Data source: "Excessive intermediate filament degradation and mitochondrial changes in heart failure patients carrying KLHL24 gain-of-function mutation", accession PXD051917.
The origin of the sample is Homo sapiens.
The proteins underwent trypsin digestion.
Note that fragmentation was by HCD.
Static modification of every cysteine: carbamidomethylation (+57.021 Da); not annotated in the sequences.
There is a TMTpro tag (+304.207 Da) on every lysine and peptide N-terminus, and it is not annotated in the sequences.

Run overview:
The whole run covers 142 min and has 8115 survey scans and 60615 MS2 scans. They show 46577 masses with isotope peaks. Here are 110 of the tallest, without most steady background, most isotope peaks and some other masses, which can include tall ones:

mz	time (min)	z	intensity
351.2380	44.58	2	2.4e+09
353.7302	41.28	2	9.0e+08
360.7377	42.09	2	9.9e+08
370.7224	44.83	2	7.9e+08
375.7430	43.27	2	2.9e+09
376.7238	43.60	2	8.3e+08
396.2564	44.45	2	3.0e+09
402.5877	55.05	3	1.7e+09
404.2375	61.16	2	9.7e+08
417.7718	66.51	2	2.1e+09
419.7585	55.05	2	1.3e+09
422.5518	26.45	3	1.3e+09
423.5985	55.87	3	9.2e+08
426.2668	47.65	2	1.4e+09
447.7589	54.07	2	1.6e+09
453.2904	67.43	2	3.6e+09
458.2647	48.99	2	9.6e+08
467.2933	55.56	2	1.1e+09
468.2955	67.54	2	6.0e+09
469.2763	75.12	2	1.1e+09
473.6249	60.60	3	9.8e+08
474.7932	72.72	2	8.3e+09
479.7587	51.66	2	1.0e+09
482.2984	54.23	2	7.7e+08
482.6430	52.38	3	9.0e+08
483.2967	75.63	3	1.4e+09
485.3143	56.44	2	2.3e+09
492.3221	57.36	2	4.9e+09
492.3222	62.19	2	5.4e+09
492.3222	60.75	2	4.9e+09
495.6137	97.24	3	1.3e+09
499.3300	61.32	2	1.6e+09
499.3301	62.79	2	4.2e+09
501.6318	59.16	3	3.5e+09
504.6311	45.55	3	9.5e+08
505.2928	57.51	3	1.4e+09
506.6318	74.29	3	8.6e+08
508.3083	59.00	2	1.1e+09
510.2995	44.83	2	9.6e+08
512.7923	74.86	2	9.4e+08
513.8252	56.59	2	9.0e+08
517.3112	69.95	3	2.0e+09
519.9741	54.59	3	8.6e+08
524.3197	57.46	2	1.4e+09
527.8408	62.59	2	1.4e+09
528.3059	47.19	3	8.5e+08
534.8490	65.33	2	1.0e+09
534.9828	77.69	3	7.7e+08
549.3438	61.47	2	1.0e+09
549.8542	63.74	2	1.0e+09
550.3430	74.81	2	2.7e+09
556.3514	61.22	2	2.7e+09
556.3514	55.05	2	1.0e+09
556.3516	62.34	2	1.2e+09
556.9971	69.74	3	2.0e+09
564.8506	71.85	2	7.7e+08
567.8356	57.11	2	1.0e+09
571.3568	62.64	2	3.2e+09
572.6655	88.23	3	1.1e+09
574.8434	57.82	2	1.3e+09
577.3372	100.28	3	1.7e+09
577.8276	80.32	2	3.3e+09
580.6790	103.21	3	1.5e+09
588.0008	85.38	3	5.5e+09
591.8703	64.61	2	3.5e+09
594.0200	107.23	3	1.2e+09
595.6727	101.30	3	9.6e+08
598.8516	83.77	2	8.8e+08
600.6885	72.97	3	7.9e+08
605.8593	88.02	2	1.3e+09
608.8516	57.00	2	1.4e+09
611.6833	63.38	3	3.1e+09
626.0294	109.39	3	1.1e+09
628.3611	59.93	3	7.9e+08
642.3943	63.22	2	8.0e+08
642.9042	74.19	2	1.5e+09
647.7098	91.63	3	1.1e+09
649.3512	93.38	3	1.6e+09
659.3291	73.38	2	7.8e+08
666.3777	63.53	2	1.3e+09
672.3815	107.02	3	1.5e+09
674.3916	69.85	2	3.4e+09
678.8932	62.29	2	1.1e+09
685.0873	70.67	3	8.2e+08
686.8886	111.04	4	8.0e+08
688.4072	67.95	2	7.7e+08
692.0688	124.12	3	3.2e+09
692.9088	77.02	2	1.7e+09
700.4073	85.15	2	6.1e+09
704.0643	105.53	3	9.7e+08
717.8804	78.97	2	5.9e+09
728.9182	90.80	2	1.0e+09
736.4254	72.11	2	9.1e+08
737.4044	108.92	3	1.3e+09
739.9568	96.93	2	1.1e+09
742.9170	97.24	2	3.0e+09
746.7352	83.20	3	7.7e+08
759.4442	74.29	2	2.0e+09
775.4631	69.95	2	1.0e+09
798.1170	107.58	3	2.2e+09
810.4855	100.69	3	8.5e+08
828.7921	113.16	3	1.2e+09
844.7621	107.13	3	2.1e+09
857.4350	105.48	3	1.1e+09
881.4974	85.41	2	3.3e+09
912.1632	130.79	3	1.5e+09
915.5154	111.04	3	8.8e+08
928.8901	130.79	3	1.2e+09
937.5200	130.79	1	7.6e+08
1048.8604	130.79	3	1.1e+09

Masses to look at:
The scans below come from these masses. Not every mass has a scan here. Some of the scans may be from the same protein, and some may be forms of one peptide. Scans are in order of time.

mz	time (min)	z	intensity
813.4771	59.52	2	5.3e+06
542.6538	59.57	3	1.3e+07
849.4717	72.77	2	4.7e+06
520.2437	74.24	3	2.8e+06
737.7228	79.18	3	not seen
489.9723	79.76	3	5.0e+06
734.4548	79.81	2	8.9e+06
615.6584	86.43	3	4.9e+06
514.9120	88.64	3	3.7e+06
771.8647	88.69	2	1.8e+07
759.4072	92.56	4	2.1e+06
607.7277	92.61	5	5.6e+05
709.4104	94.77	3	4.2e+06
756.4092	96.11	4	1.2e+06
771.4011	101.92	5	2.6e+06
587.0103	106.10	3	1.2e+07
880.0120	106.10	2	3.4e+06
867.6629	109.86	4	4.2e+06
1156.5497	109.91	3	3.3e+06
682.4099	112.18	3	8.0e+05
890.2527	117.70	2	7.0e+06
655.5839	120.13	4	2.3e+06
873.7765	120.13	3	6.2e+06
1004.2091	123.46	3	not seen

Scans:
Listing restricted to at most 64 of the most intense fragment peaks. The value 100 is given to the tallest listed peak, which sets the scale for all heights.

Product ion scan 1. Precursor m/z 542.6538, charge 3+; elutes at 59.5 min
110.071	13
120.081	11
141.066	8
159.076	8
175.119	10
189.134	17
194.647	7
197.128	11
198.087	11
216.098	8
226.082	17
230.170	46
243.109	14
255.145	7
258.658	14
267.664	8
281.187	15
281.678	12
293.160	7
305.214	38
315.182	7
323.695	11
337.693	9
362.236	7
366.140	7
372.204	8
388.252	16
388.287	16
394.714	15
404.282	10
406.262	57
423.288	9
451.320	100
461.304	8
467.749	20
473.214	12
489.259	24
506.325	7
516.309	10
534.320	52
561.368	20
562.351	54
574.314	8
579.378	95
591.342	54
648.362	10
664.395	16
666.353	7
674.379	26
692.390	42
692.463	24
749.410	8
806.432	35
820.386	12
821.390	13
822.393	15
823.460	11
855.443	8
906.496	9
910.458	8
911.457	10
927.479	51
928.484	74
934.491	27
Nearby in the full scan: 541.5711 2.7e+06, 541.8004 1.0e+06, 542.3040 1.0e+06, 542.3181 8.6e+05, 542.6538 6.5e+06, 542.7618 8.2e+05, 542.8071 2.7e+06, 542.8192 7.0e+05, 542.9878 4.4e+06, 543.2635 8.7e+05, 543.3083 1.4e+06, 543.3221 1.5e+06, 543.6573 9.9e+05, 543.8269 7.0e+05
Annotation: 451.320 y1, 579.378 y2, 692.463 y3, 406.262 b1, 534.320 b2, 591.342 b3, 692.390 b4, 806.432 b5, 934.491 b6, 561.368 y2-H2O, 562.351 y2-NH3, 281.678 y2-NH3 2+, 516.309 b2-H2O, 574.314 b3-NH3, 674.379 b4-H2O, 506.325 a2, 664.395 a4, 906.496 a6, 141.066 int. GT-H2O, 159.076 int. GT, 198.087 int. TN-H2O, 216.098 int. TN, 243.109 int. NQ, 305.214 cleaved tag
Best match: TQGTNQIQK
Reliability: confident
Competing matches: n/a

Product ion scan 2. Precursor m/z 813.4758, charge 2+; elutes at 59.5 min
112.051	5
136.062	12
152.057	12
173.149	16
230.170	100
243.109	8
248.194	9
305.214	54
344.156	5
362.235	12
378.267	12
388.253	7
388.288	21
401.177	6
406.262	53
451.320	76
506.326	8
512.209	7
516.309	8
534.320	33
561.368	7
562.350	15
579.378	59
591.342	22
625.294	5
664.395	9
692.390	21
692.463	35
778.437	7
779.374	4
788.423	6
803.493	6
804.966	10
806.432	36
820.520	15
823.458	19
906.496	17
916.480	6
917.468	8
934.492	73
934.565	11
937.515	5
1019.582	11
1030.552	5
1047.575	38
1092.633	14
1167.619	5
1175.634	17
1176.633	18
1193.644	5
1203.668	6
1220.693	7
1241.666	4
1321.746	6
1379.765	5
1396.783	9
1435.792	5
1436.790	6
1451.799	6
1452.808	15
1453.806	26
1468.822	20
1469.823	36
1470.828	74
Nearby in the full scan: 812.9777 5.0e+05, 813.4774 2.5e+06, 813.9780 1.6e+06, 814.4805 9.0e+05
The same neutral mass as scan 1, at another charge and at about the same time. Shared peaks include that scan's b2, b3, b4, b5, b6, y1, y2 and y3.
Annotation: 451.320 y1, 579.378 y2, 692.463 y3, 820.520 y4, 934.565 y5, 1092.633 y7, 1220.693 y8, 406.262 b1, 534.320 b2, 591.342 b3, 692.390 b4, 806.432 b5, 934.492 b6, 1047.575 b7, 1175.634 b8, 561.368 y2-H2O, 562.350 y2-NH3, 803.493 y4-NH3, 1203.668 y8-NH3, 516.309 b2-H2O, 788.423 b5-H2O, 916.480 b6-H2O, 917.468 b6-NH3, 1030.552 b7-NH3, 378.267 a1, 506.326 a2, 664.395 a4, 778.437 a5, 906.496 a6, 1019.582 a7, 804.966 p-NH3 2+, 243.109 int. NQ, 344.156 int. TNQ, 401.177 int. QGTN, 305.214 cleaved tag, 1176.633 b8 13C
Best match: TQGTNQIQK
Reliability: confident
Competing matches: n/a

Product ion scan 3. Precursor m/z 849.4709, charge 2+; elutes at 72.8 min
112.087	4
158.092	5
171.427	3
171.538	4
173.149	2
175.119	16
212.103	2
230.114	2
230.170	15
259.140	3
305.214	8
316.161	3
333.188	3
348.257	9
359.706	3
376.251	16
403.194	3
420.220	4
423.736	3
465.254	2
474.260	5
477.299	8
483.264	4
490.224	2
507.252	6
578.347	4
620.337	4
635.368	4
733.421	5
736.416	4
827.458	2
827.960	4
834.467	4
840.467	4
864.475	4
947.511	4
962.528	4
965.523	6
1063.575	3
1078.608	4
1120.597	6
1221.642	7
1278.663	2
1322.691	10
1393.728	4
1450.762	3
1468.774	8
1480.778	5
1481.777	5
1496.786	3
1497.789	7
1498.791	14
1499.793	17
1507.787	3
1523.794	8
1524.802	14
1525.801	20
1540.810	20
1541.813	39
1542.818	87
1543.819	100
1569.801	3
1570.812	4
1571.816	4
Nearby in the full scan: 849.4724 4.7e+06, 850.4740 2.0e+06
Annotation: 175.119 y1, 333.188 y3, 420.220 y4, 507.252 y5, 620.337 y6, 733.421 y7, 834.467 y8, 962.528 y9, 1063.575 y10, 1120.597 y11, 1221.642 y12, 1322.691 y13, 376.251 b1, 477.299 b2, 578.347 b3, 635.368 b4, 736.416 b5, 864.475 b6, 965.523 b7, 1078.608 b8, 158.092 y1-NH3, 259.140 y2-NH3, 316.161 y3-NH3, 403.194 y4-NH3, 490.224 y5-NH3, 947.511 b7-H2O, 348.257 a1, 840.467 p-H2O 2+, 112.087 imm(R-NH3), 305.214 cleaved tag
Best match: ATTGTQTLLSSGTR
Reliability: confident
Competing matches: n/a

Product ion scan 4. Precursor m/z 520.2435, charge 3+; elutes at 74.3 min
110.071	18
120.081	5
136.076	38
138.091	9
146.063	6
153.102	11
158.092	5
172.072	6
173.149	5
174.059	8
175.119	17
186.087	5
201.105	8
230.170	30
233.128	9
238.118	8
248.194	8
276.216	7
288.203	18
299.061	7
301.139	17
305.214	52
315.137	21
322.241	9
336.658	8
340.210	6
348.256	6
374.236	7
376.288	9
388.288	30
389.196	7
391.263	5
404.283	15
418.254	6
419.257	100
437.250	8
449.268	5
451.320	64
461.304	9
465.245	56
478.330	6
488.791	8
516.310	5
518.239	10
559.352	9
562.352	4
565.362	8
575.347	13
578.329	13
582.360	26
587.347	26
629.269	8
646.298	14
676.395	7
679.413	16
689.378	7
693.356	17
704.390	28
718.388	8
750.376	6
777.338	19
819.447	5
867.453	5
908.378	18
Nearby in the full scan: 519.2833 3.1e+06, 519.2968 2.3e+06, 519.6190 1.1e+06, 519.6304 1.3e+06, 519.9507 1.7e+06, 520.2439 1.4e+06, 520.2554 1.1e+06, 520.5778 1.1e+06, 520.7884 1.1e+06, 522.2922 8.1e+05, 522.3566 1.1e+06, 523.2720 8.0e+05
Annotation: 175.119 y1, 419.257 b1, 516.310 b2, 587.347 b3, 718.388 b4, 158.092 y1-NH3, 777.338 y6-CH4SO, 908.378 y7-CH4SO, 391.263 a1, 559.352 a3, 305.214 cleaved tag
Best match: NPAMM[+15.9949]QEMMR
Reliability: possible
Competing matches: NPAMMQEM[+15.9949]MR - unlikely; NPAMMQEMM[+15.9949]R - unlikely
Localization is not certain.

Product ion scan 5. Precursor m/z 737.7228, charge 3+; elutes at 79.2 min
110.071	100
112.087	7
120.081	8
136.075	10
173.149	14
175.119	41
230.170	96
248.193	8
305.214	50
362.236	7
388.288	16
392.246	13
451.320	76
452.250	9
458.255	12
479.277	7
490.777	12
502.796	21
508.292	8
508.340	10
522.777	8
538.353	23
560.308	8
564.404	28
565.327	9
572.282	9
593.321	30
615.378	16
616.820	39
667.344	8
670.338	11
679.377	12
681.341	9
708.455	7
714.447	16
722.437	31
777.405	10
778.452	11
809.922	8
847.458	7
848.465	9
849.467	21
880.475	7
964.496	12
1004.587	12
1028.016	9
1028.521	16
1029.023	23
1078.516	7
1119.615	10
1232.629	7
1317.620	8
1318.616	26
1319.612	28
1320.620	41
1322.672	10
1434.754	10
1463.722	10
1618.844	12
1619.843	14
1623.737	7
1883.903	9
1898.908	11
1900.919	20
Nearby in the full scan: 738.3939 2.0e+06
Annotation: 451.320 y1, 1004.587 y5, 502.796 y5 2+, 1119.615 y6, 560.308 y6 2+, 1434.754 y9, 1618.844 y11, 809.922 y11 2+, 392.246 b1, 479.277 b2, 593.321 b3, 777.405 b5, 565.327 a3, 112.087 imm(R-NH3), 120.081 imm(F), 136.075 imm(Y), 305.214 cleaved tag, 1619.843 y11 13C
Best match: SSNPSISDDSYFRK
Reliability: confident
Competing matches: n/a

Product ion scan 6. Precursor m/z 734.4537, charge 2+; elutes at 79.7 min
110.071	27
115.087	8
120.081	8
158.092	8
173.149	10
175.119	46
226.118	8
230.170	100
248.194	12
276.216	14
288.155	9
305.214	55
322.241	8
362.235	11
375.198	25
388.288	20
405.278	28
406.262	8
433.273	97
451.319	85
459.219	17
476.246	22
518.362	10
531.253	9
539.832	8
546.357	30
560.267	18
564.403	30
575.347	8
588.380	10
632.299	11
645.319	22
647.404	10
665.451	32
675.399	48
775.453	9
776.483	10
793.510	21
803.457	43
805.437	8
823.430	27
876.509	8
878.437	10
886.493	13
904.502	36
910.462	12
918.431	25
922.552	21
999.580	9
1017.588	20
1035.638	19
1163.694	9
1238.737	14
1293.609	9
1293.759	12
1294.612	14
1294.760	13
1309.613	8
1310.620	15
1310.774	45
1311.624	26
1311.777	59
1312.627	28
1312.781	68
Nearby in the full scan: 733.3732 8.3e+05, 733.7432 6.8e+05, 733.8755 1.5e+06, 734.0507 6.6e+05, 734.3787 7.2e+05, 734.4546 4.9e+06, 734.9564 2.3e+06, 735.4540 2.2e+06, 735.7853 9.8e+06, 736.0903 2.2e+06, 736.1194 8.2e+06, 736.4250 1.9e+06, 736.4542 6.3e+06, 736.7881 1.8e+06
Annotation: 451.319 y1, 564.403 y2, 665.451 y3, 793.510 y4, 922.552 y5, 1035.638 y6, 433.273 b1, 546.357 b2, 675.399 b3, 803.457 b4, 904.502 b5, 1017.588 b6, 776.483 y4-NH3, 886.493 b5-H2O, 999.580 b6-H2O, 405.278 a1, 518.362 a2, 647.404 a3, 876.509 a5, 305.214 cleaved tag
Best match: QLEQTLK
Reliability: confident
Competing matches: n/a

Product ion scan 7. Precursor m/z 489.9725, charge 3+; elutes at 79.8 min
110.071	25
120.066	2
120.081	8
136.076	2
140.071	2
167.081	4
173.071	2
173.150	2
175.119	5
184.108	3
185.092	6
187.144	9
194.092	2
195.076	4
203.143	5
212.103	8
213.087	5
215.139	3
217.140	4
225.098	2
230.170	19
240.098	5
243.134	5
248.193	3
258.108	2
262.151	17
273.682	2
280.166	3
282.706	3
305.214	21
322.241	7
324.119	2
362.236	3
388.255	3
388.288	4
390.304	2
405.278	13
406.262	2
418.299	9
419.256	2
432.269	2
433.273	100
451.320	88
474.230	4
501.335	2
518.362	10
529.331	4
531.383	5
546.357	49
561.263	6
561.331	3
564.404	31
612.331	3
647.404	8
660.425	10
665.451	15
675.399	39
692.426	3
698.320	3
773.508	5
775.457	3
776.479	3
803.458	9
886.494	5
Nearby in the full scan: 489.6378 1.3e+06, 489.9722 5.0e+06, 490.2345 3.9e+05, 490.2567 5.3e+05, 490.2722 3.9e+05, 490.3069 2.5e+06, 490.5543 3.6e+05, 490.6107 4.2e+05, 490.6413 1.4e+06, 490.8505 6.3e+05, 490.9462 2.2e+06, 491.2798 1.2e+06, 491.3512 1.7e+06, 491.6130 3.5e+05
The same neutral mass as scan 6, in a different charge state and at about the same time. Recurring here: scan 6's b1, b2, b3, b4, y1, y2 and y3.
Annotation: 451.320 y1, 564.404 y2, 282.706 y2 2+, 665.451 y3, 433.273 b1, 546.357 b2, 675.399 b3, 803.458 b4, 776.479 y4-NH3, 388.255 y4-H2O 2+, 529.331 b2-NH3, 886.494 b5-H2O, 405.278 a1, 518.362 a2, 647.404 a3, 775.457 a4, 187.144 int. TL-CO, 215.139 int. TL, 240.098 int. EQ-H2O, 243.134 int. LE, 258.108 int. EQ, 305.214 cleaved tag
Best match: QLEQTLK
Reliability: confident
Competing matches: n/a
Further peaks fit a co-eluting peptide: LIELHSPDSR (3+, m/z 490.95): 175.119 y1, 262.151 y2, 474.230 y4, 531.383 b2, 561.263 y5, 660.425 b3, 698.320 y6, 773.508 b4

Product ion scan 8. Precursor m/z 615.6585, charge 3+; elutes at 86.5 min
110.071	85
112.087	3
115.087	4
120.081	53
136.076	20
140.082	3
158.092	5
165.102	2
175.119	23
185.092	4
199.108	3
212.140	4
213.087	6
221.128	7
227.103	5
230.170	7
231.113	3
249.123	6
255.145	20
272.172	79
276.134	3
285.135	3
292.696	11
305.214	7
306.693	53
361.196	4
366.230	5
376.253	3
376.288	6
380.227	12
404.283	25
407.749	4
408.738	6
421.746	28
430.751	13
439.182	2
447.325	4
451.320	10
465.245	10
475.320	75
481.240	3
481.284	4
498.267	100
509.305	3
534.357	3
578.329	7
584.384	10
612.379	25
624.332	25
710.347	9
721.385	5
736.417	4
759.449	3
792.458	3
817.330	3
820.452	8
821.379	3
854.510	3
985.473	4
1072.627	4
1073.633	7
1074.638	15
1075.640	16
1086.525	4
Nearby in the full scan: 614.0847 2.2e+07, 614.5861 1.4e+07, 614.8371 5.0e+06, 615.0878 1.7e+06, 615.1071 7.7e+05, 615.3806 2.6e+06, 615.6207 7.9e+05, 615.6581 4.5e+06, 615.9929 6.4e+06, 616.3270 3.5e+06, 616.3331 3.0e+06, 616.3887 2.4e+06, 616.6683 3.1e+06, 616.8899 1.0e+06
Annotation: 175.119 y1, 272.172 y2, 498.267 y4, 710.347 y6, 985.473 y8, 1086.525 y9, 404.283 b1, 475.320 b2, 612.379 b3, 306.693 b3 2+, 759.449 b4, 380.227 b4 2+, 430.751 b5 2+, 158.092 y1-NH3, 255.145 y2-NH3, 481.240 y4-NH3, 821.379 y7-NH3, 421.746 b5-H2O 2+, 376.288 a1, 447.325 a2, 584.384 a3, 185.092 int. PD-CO, 199.108 int. PE-CO, 213.087 int. PD, 221.128 int. FT-CO, 227.103 int. PE, 231.113 int. FT-H2O, 249.123 int. FT, 276.134 int. FQ, 285.135 int. HF, 439.182 int. PDPE, 110.071 imm(H), 112.087 imm(R-NH3), 120.081 imm(F), 305.214 cleaved tag
Best match: VAHFTFQPDPEPR
Reliability: confident
Competing matches: n/a

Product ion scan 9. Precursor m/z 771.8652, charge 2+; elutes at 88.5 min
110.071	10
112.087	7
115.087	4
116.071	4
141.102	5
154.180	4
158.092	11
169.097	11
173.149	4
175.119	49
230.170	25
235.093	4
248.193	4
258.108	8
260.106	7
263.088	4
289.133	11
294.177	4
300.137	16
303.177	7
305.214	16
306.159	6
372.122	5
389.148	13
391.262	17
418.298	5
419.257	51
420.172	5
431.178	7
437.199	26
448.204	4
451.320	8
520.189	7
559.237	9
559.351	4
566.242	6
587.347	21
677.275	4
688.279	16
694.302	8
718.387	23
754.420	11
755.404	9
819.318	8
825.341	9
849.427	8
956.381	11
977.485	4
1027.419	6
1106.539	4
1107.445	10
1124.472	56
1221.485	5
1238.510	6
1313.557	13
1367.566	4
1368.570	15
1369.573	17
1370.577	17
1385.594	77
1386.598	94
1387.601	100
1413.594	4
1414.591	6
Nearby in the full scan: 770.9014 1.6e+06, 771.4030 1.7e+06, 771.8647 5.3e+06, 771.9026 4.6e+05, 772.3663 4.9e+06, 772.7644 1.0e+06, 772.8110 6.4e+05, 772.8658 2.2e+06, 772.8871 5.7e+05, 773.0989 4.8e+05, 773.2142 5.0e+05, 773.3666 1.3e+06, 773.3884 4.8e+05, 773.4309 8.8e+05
Annotation: 175.119 y1, 306.159 y2, 437.199 y3, 566.242 y4, 694.302 y5, 825.341 y6, 956.381 y7, 1027.419 y8, 1124.472 y9, 419.257 b1, 587.347 b3, 718.387 b4, 849.427 b5, 977.485 b6, 1106.539 b7, 158.092 y1-NH3, 289.133 y2-NH3, 420.172 y3-NH3, 677.275 y5-NH3, 1107.445 y9-NH3, 391.262 a1, 559.351 a3, 300.137 int. PAM, 389.148 int. MQE, 431.178 int. PAMM, 520.189 int. MMQE, 559.237 int. PAMMQ, 688.279 int. PAMMQE, 112.087 imm(R-NH3), 305.214 cleaved tag
Best match: NPAMMQEMMR
Reliability: confident
Competing matches: n/a

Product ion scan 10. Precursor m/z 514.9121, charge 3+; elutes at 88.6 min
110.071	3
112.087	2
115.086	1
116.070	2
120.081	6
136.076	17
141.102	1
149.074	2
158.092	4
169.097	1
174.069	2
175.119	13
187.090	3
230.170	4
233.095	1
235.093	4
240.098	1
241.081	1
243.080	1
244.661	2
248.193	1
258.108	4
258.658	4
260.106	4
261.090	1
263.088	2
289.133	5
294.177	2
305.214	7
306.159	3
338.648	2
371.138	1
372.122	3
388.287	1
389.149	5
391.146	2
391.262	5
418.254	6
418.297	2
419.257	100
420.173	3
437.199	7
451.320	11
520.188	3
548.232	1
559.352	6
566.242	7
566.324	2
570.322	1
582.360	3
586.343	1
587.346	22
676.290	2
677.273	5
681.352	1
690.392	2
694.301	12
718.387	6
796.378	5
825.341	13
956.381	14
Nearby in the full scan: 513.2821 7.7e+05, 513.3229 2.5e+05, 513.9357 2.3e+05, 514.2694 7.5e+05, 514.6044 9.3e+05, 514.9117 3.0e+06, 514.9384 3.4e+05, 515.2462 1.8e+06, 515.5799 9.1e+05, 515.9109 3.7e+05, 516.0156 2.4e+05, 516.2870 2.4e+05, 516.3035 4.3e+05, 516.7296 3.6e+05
Same neutral mass as scan 9, in a different charge state and at about the same time. Recurring here: scan 9's b4, y1, y2, y3, y4, y5, y6 and y7.
Annotation: 175.119 y1, 306.159 y2, 437.199 y3, 566.242 y4, 694.301 y5, 825.341 y6, 956.381 y7, 419.257 b1, 587.346 b3, 718.387 b4, 158.092 y1-NH3, 289.133 y2-NH3, 420.173 y3-NH3, 548.232 y4-H2O, 676.290 y5-H2O, 677.273 y5-NH3, 338.648 y5-H2O 2+, 570.322 b3-NH3, 391.262 a1, 559.352 a3, 690.392 a4, 141.102 int. PA-CO, 169.097 int. PA, 233.095 int. EM-CO, 235.093 int. MM-CO, 240.098 int. QE-H2O, 243.080 int. EM-H2O, 258.108 int. QE, 260.106 int. MQ, 261.090 int. EM, 263.088 int. MM, 371.138 int. MQE-H2O, 389.149 int. MQE, 391.146 int. MMQ, 520.188 int. MMQE, 112.087 imm(R-NH3), 305.214 cleaved tag
Best match: NPAMMQEMMR
Reliability: confident
Competing matches: n/a

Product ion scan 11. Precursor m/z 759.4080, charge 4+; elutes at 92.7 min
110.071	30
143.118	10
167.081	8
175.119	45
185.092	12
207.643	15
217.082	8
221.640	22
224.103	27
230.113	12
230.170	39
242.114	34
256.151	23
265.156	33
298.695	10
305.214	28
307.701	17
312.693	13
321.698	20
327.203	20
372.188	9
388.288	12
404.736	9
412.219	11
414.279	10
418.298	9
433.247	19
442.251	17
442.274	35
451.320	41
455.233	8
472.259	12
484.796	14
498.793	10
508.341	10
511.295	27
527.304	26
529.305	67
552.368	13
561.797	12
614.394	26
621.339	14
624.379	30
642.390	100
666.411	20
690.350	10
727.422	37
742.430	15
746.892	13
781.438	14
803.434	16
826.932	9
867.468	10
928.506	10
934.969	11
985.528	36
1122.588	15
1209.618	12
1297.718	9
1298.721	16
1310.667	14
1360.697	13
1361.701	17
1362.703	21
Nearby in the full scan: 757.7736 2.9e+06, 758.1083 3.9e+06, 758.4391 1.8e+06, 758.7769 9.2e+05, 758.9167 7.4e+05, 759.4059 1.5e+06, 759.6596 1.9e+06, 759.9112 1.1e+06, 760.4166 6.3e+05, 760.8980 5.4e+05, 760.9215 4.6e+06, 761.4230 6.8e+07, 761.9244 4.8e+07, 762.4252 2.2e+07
Annotation: 451.320 y1, 552.368 y2, 666.411 y3, 781.438 y4, 928.506 y5, 985.528 y6, 1122.588 y7, 561.797 y7 2+, 1209.618 y8, 1310.667 y9, 826.932 y12 2+, 934.969 y14 2+, 442.274 b1, 221.640 b1 2+, 529.305 b2, 265.156 b2 2+, 642.390 b3, 321.698 b3 2+, 442.251 b6 2+, 498.793 b7 2+, 527.304 b8 2+, 511.295 b2-H2O, 256.151 b2-H2O 2+, 624.379 b3-H2O, 312.693 b3-H2O 2+, 404.736 b5-H2O 2+, 433.247 b6-H2O 2+, 414.279 a1, 614.394 a3, 167.081 int. PS-H2O, 185.092 int. PS, 217.082 int. SE, 224.103 int. PSG-H2O, 230.113 int. TQ, 242.114 int. PSG, 412.219 int. PSGLG, 110.071 imm(H), 305.214 cleaved tag
Best match: HSLPSGLGLSETQITSHGFDNTK
Reliability: confident
Competing matches: n/a

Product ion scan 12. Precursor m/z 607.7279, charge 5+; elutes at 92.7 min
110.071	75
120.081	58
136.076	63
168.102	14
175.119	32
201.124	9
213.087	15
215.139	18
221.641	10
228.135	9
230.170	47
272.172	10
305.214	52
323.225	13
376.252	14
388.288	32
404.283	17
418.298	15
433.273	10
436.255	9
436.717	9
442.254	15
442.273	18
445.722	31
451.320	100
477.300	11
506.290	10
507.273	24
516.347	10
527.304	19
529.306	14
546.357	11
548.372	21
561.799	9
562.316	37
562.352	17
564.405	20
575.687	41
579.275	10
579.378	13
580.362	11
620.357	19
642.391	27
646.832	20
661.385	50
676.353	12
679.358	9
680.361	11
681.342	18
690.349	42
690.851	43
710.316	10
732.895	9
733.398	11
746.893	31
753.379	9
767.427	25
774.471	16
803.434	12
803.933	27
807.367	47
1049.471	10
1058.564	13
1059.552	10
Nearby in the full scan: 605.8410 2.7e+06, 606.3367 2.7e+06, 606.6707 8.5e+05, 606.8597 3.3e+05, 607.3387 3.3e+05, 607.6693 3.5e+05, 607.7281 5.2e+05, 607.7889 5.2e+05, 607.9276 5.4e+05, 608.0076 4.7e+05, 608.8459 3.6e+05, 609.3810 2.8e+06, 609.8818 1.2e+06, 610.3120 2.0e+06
The same neutral mass as scan 11, in a different charge state and at about the same time. Shared peaks include that scan's b1, b1 2+, b2, b3, b6 2+, b8 2+, y1 and y7 2+.
Annotation: 451.320 y1, 561.799 y7 2+, 442.273 b1, 221.641 b1 2+, 529.306 b2, 642.391 b3, 442.254 b6 2+, 527.304 b8 2+, 646.832 y9-H2O 2+, 733.398 b12-H2O 2+, 228.135 int. GLG, 110.071 imm(H), 120.081 imm(F), 305.214 cleaved tag
Best match: HSLPSGLGLSETQITSHGFDNTK
Reliability: probable
Competing matches: n/a
Further peaks fit a co-eluting peptide: AGEVINQPMMMAAR (3+, m/z 608.31): 175.119 y1, 433.273 b2, 562.316 b3, 579.275 y5, 661.385 b4, 710.316 y6, 774.471 b5, 807.367 y7, 1049.471 y9

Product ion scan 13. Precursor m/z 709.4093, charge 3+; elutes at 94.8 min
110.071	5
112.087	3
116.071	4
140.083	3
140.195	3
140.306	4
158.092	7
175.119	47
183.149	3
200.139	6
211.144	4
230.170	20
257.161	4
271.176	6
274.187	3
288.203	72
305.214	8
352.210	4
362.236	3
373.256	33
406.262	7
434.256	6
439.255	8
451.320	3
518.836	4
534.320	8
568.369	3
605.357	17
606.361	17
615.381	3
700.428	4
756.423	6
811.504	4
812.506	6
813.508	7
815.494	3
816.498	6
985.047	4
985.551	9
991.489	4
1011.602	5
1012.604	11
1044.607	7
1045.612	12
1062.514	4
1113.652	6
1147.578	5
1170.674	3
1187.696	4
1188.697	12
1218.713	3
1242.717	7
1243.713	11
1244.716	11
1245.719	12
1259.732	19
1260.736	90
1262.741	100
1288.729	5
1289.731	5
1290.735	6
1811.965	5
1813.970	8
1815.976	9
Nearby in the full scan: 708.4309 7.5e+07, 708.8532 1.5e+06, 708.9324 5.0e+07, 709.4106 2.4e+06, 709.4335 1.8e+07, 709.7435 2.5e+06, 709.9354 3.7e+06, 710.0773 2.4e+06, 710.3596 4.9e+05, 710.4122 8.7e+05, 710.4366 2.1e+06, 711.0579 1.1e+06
Annotation: 175.119 y1, 288.203 y2, 615.381 y5, 991.489 y8, 1147.578 y10, 434.256 b1, 518.836 b4 2+, 568.369 b5 2+, 756.423 b8 2+, 158.092 y1-NH3, 271.176 y2-NH3, 406.262 a1, 112.087 imm(R-NH3), 305.214 cleaved tag
Best match: EKLGVSCEVIDLR
Reliability: confident
Competing matches: n/a
Further peaks fit a co-eluting peptide: TGAAPIIDVVR (2+, m/z 708.43): 274.187 y2, 373.256 y3, 534.320 b3, 605.357 b4, 811.504 y7, 815.494 b6

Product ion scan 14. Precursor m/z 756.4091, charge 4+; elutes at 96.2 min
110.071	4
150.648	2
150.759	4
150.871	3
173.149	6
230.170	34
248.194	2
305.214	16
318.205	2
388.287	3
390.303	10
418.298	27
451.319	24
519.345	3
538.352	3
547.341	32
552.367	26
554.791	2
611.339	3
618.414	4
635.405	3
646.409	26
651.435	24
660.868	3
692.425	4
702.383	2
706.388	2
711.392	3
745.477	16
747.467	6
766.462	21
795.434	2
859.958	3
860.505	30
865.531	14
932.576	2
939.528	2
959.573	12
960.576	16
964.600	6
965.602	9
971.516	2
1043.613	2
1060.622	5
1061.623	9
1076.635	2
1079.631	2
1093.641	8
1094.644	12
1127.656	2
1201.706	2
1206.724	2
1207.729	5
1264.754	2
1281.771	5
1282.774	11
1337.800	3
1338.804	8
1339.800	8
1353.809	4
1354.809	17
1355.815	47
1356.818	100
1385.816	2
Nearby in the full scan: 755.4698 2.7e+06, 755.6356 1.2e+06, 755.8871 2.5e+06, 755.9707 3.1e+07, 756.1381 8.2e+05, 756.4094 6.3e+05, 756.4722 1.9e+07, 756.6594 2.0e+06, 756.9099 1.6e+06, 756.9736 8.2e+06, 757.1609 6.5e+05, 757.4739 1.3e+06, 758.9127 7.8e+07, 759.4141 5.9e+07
Annotation: 451.319 y1, 538.352 y2, 635.405 y3, 318.205 y3 2+, 692.425 y4, 971.516 b6, 554.791 b7 2+, 611.339 b8 2+, 660.868 b9 2+, 711.392 b10 2+, 795.434 b12 2+, 859.958 b13 2+, 702.383 b10-H2O 2+, 110.071 imm(H), 305.214 cleaved tag
Best match: YTPAYAHLVTPAEEGAGGAGLGPSK
Reliability: probable
Competing matches: n/a
Further peaks fit a co-eluting peptide: LEVVDVTK (2+, m/z 755.97): 547.341 b2, 552.367 y2, 646.409 b3, 651.435 y3, 745.477 b4, 766.462 y4, 860.505 b5, 865.531 y5, 959.573 b6, 964.600 y6, 1060.622 b7, 1093.641 y7

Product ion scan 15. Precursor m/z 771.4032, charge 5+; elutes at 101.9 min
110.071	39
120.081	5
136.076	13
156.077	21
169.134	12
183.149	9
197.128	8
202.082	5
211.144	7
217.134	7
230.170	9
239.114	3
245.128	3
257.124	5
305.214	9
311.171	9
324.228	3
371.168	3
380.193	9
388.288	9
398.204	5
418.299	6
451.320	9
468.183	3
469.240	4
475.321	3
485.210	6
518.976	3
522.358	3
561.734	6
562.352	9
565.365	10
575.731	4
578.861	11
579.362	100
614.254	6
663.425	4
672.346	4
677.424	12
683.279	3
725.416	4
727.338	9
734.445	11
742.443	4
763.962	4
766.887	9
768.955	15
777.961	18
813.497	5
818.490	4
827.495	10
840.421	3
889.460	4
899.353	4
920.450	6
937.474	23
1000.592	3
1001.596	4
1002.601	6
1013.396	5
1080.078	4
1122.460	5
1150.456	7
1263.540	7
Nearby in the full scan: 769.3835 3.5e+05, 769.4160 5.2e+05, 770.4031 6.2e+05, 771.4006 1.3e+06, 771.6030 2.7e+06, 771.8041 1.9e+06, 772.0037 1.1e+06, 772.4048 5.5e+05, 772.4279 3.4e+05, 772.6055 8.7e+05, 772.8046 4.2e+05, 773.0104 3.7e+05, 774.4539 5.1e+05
Annotation: 156.077 y1, 257.124 y2, 371.168 y3, 485.210 y4, 614.254 y5, 727.338 y6, 840.421 y7, 937.474 y8, 469.240 y8 2+, 418.299 b1, 475.321 b2, 562.352 b3, 725.416 b4, 579.362 b5 2+, 677.424 b7 2+, 734.445 b8 2+, 777.961 b9 2+, 827.495 b10 2+, 889.460 b19 3+, 239.114 y2-H2O, 468.183 y4-NH3, 920.450 y8-NH3, 768.955 b9-H2O 2+, 818.490 b10-H2O 2+, 169.134 int. PV-CO, 183.149 int. LP-CO, 197.128 int. PV, 202.082 int. NS, 211.144 int. LP, 217.134 int. PF-CO, 245.128 int. PF, 311.171 int. PVN, 324.228 int. LPL, 398.204 int. PVNS, 683.279 int. PFEDGH, 110.071 imm(H), 120.081 imm(F), 136.076 imm(Y), 305.214 cleaved tag
Best match: LGSYKPVNSVPFEDGHTDNHLPLLENNTH
Reliability: confident
Competing matches: n/a

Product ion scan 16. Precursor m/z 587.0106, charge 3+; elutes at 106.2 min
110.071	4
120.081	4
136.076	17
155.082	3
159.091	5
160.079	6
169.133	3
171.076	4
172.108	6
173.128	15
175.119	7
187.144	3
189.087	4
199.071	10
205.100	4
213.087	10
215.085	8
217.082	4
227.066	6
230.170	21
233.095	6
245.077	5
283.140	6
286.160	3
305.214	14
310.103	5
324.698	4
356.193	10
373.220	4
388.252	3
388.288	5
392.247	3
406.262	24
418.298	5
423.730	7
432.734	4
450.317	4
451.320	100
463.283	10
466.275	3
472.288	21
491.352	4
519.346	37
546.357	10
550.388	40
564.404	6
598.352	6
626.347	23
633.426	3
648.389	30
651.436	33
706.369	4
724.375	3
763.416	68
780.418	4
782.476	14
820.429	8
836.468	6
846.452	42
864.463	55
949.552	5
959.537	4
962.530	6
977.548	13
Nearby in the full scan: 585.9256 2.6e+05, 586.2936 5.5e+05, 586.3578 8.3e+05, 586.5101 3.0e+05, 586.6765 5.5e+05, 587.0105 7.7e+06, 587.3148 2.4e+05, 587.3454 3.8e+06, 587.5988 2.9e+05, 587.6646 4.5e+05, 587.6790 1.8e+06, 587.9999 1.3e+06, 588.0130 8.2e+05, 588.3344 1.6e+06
Annotation: 451.320 y1, 550.388 y2, 651.436 y3, 782.476 y4, 406.262 b1, 519.346 b2, 648.389 b3, 763.416 b4, 864.463 b5, 977.548 b6, 633.426 y3-H2O, 846.452 b5-H2O, 959.537 b6-H2O, 491.352 a2, 836.468 a5, 949.552 a6, 189.087 int. DT-CO, 199.071 int. DT-H2O, 205.100 int. MT-CO, 215.085 int. MT-H2O, 217.082 int. DT, 227.066 int. ED-H2O, 233.095 int. MT, 245.077 int. ED, 305.214 cleaved tag
Best match: TIEDTLMTVK
Reliability: confident
Competing matches: n/a

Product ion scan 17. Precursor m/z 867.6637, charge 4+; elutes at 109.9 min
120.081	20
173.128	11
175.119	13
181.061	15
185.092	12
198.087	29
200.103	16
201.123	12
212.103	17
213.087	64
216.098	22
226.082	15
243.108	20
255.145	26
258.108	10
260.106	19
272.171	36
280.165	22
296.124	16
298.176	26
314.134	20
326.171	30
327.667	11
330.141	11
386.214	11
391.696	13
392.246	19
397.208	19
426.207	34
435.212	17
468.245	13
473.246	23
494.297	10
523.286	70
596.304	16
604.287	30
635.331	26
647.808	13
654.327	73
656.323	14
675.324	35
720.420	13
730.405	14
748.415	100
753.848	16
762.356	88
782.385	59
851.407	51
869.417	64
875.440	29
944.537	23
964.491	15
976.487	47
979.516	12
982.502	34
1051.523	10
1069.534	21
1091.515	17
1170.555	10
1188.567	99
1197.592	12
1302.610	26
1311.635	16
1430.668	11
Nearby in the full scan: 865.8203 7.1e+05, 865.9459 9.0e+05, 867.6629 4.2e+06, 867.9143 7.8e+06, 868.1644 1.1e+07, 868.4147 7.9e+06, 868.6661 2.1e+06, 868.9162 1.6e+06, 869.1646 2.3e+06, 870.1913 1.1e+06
Annotation: 175.119 y1, 272.171 y2, 386.214 y3, 473.246 y4, 604.287 y5, 675.324 y6, 762.356 y7, 875.440 y8, 976.487 y9, 1091.515 y10, 1188.567 y11, 1302.610 y12, 1430.668 y13, 392.246 b1, 523.286 b2, 654.327 b3, 782.385 b4, 869.417 b5, 982.502 b6, 1069.534 b7, 1197.592 b8, 1311.635 b9, 255.145 y2-NH3, 1170.555 y11-H2O, 851.407 b5-H2O, 964.491 b6-H2O, 1051.523 b7-H2O, 173.128 int. SL-CO, 185.092 int. PD-CO, 198.087 int. QS-H2O, 200.103 int. AQ, 201.123 int. SL, 212.103 int. NP, 213.087 int. PD, 216.098 int. QS, 243.108 int. QN, 260.106 int. MQ, 296.124 int. PDT-H2O, 314.134 int. PDT, 326.171 int. PDL, 330.141 int. SQN, 397.208 int. PDLA, 468.245 int. PDLAA, 596.304 int. PDLAAQ
Best match: SMMQSLSQNPDLAAQMQNPDTLSAMSNPR
Reliability: confident
Competing matches: n/a

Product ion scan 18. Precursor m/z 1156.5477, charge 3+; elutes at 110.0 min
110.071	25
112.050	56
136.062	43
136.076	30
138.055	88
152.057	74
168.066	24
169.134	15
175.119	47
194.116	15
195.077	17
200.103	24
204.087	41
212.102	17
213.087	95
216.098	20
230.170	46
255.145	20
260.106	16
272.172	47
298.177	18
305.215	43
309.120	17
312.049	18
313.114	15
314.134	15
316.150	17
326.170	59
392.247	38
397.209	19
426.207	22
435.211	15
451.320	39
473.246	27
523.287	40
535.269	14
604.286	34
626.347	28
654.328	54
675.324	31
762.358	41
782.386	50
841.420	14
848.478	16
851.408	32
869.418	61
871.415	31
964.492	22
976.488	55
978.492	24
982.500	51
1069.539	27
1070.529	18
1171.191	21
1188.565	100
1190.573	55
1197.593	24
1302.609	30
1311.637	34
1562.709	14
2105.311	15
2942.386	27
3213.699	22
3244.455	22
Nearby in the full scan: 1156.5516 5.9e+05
Same neutral mass as scan 17, at another charge and at about the same time. Recurring here: that scan's y2, y4, y5, y6, y7, y9, y11 and y12.
Annotation: 175.119 y1, 272.172 y2, 473.246 y4, 604.286 y5, 675.324 y6, 762.358 y7, 976.488 y9, 1188.565 y11, 1302.609 y12, 392.247 b1, 523.287 b2, 654.328 b3, 782.386 b4, 869.418 b5, 982.500 b6, 1069.539 b7, 1197.593 b8, 1311.637 b9, 255.145 y2-NH3, 851.408 b5-H2O, 964.492 b6-H2O, 841.420 a5, 200.103 int. AQ, 212.102 int. NP, 213.087 int. PD, 216.098 int. QS, 260.106 int. MQ, 314.134 int. PDT, 326.170 int. PDL, 397.209 int. PDLA, 305.215 cleaved tag
Best match: SMMQSLSQNPDLAAQMQNPDTLSAMSNPR
Reliability: confident
Competing matches: n/a

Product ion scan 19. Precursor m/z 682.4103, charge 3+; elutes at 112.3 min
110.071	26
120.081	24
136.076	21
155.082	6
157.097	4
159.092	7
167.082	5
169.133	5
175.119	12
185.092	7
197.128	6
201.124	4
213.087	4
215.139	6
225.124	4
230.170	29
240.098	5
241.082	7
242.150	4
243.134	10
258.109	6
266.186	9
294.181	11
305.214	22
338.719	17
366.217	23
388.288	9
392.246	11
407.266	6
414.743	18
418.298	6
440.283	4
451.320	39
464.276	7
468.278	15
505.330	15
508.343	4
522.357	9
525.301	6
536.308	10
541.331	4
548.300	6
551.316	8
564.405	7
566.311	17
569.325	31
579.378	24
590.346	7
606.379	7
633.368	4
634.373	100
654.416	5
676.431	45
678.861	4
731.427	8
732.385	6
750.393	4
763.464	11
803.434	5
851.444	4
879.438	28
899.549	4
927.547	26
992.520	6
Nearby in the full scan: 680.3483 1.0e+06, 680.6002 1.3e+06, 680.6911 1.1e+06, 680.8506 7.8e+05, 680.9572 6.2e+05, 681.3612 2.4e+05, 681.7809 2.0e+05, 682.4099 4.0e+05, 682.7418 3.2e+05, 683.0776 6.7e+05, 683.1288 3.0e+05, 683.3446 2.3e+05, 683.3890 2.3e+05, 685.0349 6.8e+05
Annotation: 451.320 y1, 522.357 y2, 579.378 y3, 676.431 y4, 338.719 y4 2+, 763.464 y5, 392.246 b1, 505.330 b2, 634.373 b3, 731.427 b4, 927.547 b6, 606.379 a3, 899.549 a6, 294.181 int. PPV, 407.266 int. PPVL, 536.308 int. PPVLE, 305.214 cleaved tag
Best match: SLEPPVLELSPGAK
Reliability: confident
Competing matches: n/a

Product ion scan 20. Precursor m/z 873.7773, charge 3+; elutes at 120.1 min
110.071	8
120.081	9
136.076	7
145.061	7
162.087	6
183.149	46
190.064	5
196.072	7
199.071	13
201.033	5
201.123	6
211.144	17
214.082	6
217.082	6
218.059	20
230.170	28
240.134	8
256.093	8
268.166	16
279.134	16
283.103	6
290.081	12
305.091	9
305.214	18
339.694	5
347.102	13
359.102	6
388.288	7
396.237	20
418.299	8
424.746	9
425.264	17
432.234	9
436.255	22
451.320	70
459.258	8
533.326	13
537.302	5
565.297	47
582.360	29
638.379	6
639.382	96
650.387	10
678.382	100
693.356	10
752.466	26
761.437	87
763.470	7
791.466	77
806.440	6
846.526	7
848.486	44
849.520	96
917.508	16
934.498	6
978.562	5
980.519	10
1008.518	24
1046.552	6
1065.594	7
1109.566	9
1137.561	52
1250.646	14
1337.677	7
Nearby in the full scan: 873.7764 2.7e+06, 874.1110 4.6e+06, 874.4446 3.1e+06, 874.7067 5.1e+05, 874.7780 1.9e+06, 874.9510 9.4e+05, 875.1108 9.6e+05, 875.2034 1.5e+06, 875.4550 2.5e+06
Annotation: 451.320 y1, 582.360 y2, 639.382 y3, 752.466 y4, 849.520 y5, 425.264 y5 2+, 978.562 y6, 1065.594 y7, 436.255 b1, 565.297 b2, 678.382 b3, 791.466 b4, 848.486 b5, 1008.518 b6, 1137.561 b7, 1250.646 b8, 1337.677 b9, 537.302 a2, 650.387 a3, 763.470 a4, 980.519 a6, 1109.566 a7, 145.061 int. SG, 183.149 int. PL-CO, 190.064 int. GC-CO, 199.071 int. SE-H2O, 201.123 int. LS, 211.144 int. PL, 217.082 int. SE, 218.059 int. GC, 268.166 int. PLG, 290.081 int. CE, 305.091 int. SGC, 347.102 int. GCE, 305.214 cleaved tag
Best match: MELLGCELSGCSEPLGMK
Reliability: confident
Competing matches: n/a

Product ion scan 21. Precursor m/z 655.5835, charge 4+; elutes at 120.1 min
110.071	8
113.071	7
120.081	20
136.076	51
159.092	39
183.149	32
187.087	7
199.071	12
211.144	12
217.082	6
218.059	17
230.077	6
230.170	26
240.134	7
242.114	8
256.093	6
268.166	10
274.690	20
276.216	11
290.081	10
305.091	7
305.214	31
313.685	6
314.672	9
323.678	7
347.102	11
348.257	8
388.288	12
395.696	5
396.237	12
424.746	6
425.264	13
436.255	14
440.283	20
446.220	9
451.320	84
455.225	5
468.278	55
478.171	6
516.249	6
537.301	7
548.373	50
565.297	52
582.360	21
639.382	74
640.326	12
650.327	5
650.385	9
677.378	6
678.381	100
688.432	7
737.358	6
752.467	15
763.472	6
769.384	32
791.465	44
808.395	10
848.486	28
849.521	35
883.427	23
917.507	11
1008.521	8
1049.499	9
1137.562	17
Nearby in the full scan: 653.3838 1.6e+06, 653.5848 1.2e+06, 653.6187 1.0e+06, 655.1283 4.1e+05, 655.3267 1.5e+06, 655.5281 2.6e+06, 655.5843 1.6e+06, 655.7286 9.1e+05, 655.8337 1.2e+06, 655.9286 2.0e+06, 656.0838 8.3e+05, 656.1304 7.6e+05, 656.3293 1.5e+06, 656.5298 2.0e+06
The same neutral mass as scan 20, in a different charge state and at about the same time. Shared peaks include scan 20's b6, b7, y1, y2, y3, y4, y5 and y5 2+.
Annotation: 451.320 y1, 582.360 y2, 639.382 y3, 752.467 y4, 849.521 y5, 425.264 y5 2+, 436.255 b1, 565.297 b2, 678.381 b3, 791.465 b4, 848.486 b5, 1008.521 b6, 1137.562 b7, 537.301 a2, 650.385 a3, 763.472 a4, 183.149 int. PL-CO, 199.071 int. SE-H2O, 211.144 int. PL, 217.082 int. SE, 218.059 int. GC, 268.166 int. PLG, 290.081 int. CE, 305.091 int. SGC, 347.102 int. GCE, 305.214 cleaved tag
Best match: MELLGCELSGCSEPLGMK
Reliability: confident
Competing matches: n/a

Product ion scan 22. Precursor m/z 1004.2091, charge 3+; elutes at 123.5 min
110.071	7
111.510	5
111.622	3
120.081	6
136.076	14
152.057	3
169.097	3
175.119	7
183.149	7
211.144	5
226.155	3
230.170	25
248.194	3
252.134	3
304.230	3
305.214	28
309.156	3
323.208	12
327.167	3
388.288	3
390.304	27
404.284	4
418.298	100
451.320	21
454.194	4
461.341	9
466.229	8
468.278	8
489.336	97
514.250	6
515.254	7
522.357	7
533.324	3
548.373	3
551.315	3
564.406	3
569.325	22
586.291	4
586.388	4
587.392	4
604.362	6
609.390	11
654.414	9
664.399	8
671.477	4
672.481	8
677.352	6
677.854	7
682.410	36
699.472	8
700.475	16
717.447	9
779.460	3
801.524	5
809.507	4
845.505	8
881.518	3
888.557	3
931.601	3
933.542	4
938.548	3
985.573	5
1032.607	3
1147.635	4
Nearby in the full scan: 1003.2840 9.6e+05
Annotation: 451.320 y1, 522.357 y2, 609.390 y3, 809.507 y5, 938.548 y6, 404.284 b1, 533.324 b2, 604.362 b3, 717.447 b4, 845.505 b5, 136.076 imm(Y), 305.214 cleaved tag
Best match: VEAIQSGSNYAYLEQLESLSAK with an M+2 precursor
Reliability: probable
Competing matches: n/a

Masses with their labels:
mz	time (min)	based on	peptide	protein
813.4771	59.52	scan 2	TQGTNQIQK	SUGP2
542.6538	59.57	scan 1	TQGTNQIQK	SUGP2
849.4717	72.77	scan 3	ATTGTQTLLSSGTR	SUGP2
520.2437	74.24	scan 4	NPAMM[+15.9949]QEMMR (site uncertain)	UBQLN1 (or a close relative)
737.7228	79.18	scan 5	SSNPSISDDSYFRK	SUGP2
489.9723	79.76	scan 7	QLEQTLK	ARFIP1
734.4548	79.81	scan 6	QLEQTLK	ARFIP1
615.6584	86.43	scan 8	VAHFTFQPDPEPR	BCKDHB
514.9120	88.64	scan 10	NPAMMQEMMR	UBQLN1 (or a close relative)
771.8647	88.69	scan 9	NPAMMQEMMR	UBQLN1 (or a close relative)
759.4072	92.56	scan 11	HSLPSGLGLSETQITSHGFDNTK	ARFIP1
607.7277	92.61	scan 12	HSLPSGLGLSETQITSHGFDNTK	ARFIP1
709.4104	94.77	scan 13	EKLGVSCEVIDLR	BCKDHB
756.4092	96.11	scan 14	YTPAYAHLVTPAEEGAGGAGLGPSK	PEX5
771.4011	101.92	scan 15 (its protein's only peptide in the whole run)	LGSYKPVNSVPFEDGHTDNHLPLLENNTH	ERGIC2 (rests on one peptide)
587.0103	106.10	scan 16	TIEDTLMTVK	ARFIP1
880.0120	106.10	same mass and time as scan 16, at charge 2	TIEDTLMTVK	ARFIP1
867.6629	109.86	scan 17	SMMQSLSQNPDLAAQMQNPDTLSAMSNPR	UBQLN1
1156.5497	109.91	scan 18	SMMQSLSQNPDLAAQMQNPDTLSAMSNPR	UBQLN1
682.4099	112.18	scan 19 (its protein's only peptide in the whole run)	SLEPPVLELSPGAK	KDM5A (rests on one peptide)
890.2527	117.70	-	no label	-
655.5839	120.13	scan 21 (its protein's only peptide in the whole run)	MELLGCELSGCSEPLGMK	EDIL3 (rests on one peptide)
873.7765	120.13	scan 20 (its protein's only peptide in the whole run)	MELLGCELSGCSEPLGMK	EDIL3 (rests on one peptide)
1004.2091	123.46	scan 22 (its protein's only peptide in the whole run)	VEAIQSGSNYAYLEQLESLSAK with an M+2 precursor	KDM5A (rests on one peptide)

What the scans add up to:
- Scans 1, 2, 3 and 5: 3 peptides of SURP and G-patch domain-containing protein 2 (SUGP2, Q8IX01). These scans cover residues 92-105, 265-273 and 696-709 of its 1082 residues.
- Scans 4, 9, 10, 17 and 18: 2 peptides of Isoform 2 of Ubiquilin-1 (UBQLN1, Q9UMX0-2). These scans cover residues 244-253 and 402-430 of its 561 residues. 1 of the peptides could also come from a close relative.
- Scans 6, 7, 11, 12 and 16: 3 peptides of Arfaptin-1 (ARFIP1, P53367). These scans cover residues 35-57, 249-258 and 347-353 of its 373 residues.
- Scans 8 and 13: 2 peptides of 2-oxoisovalerate dehydrogenase subunit beta, mitochondrial (BCKDHB, P21953). These scans cover residues 51-63 and 293-305 of its 392 residues.
- Scans 19 and 22: 2 peptides of Lysine-specific demethylase 5A (KDM5A, P29375). These scans cover residues 1008-1029 and 1429-1442 of its 1690 residues.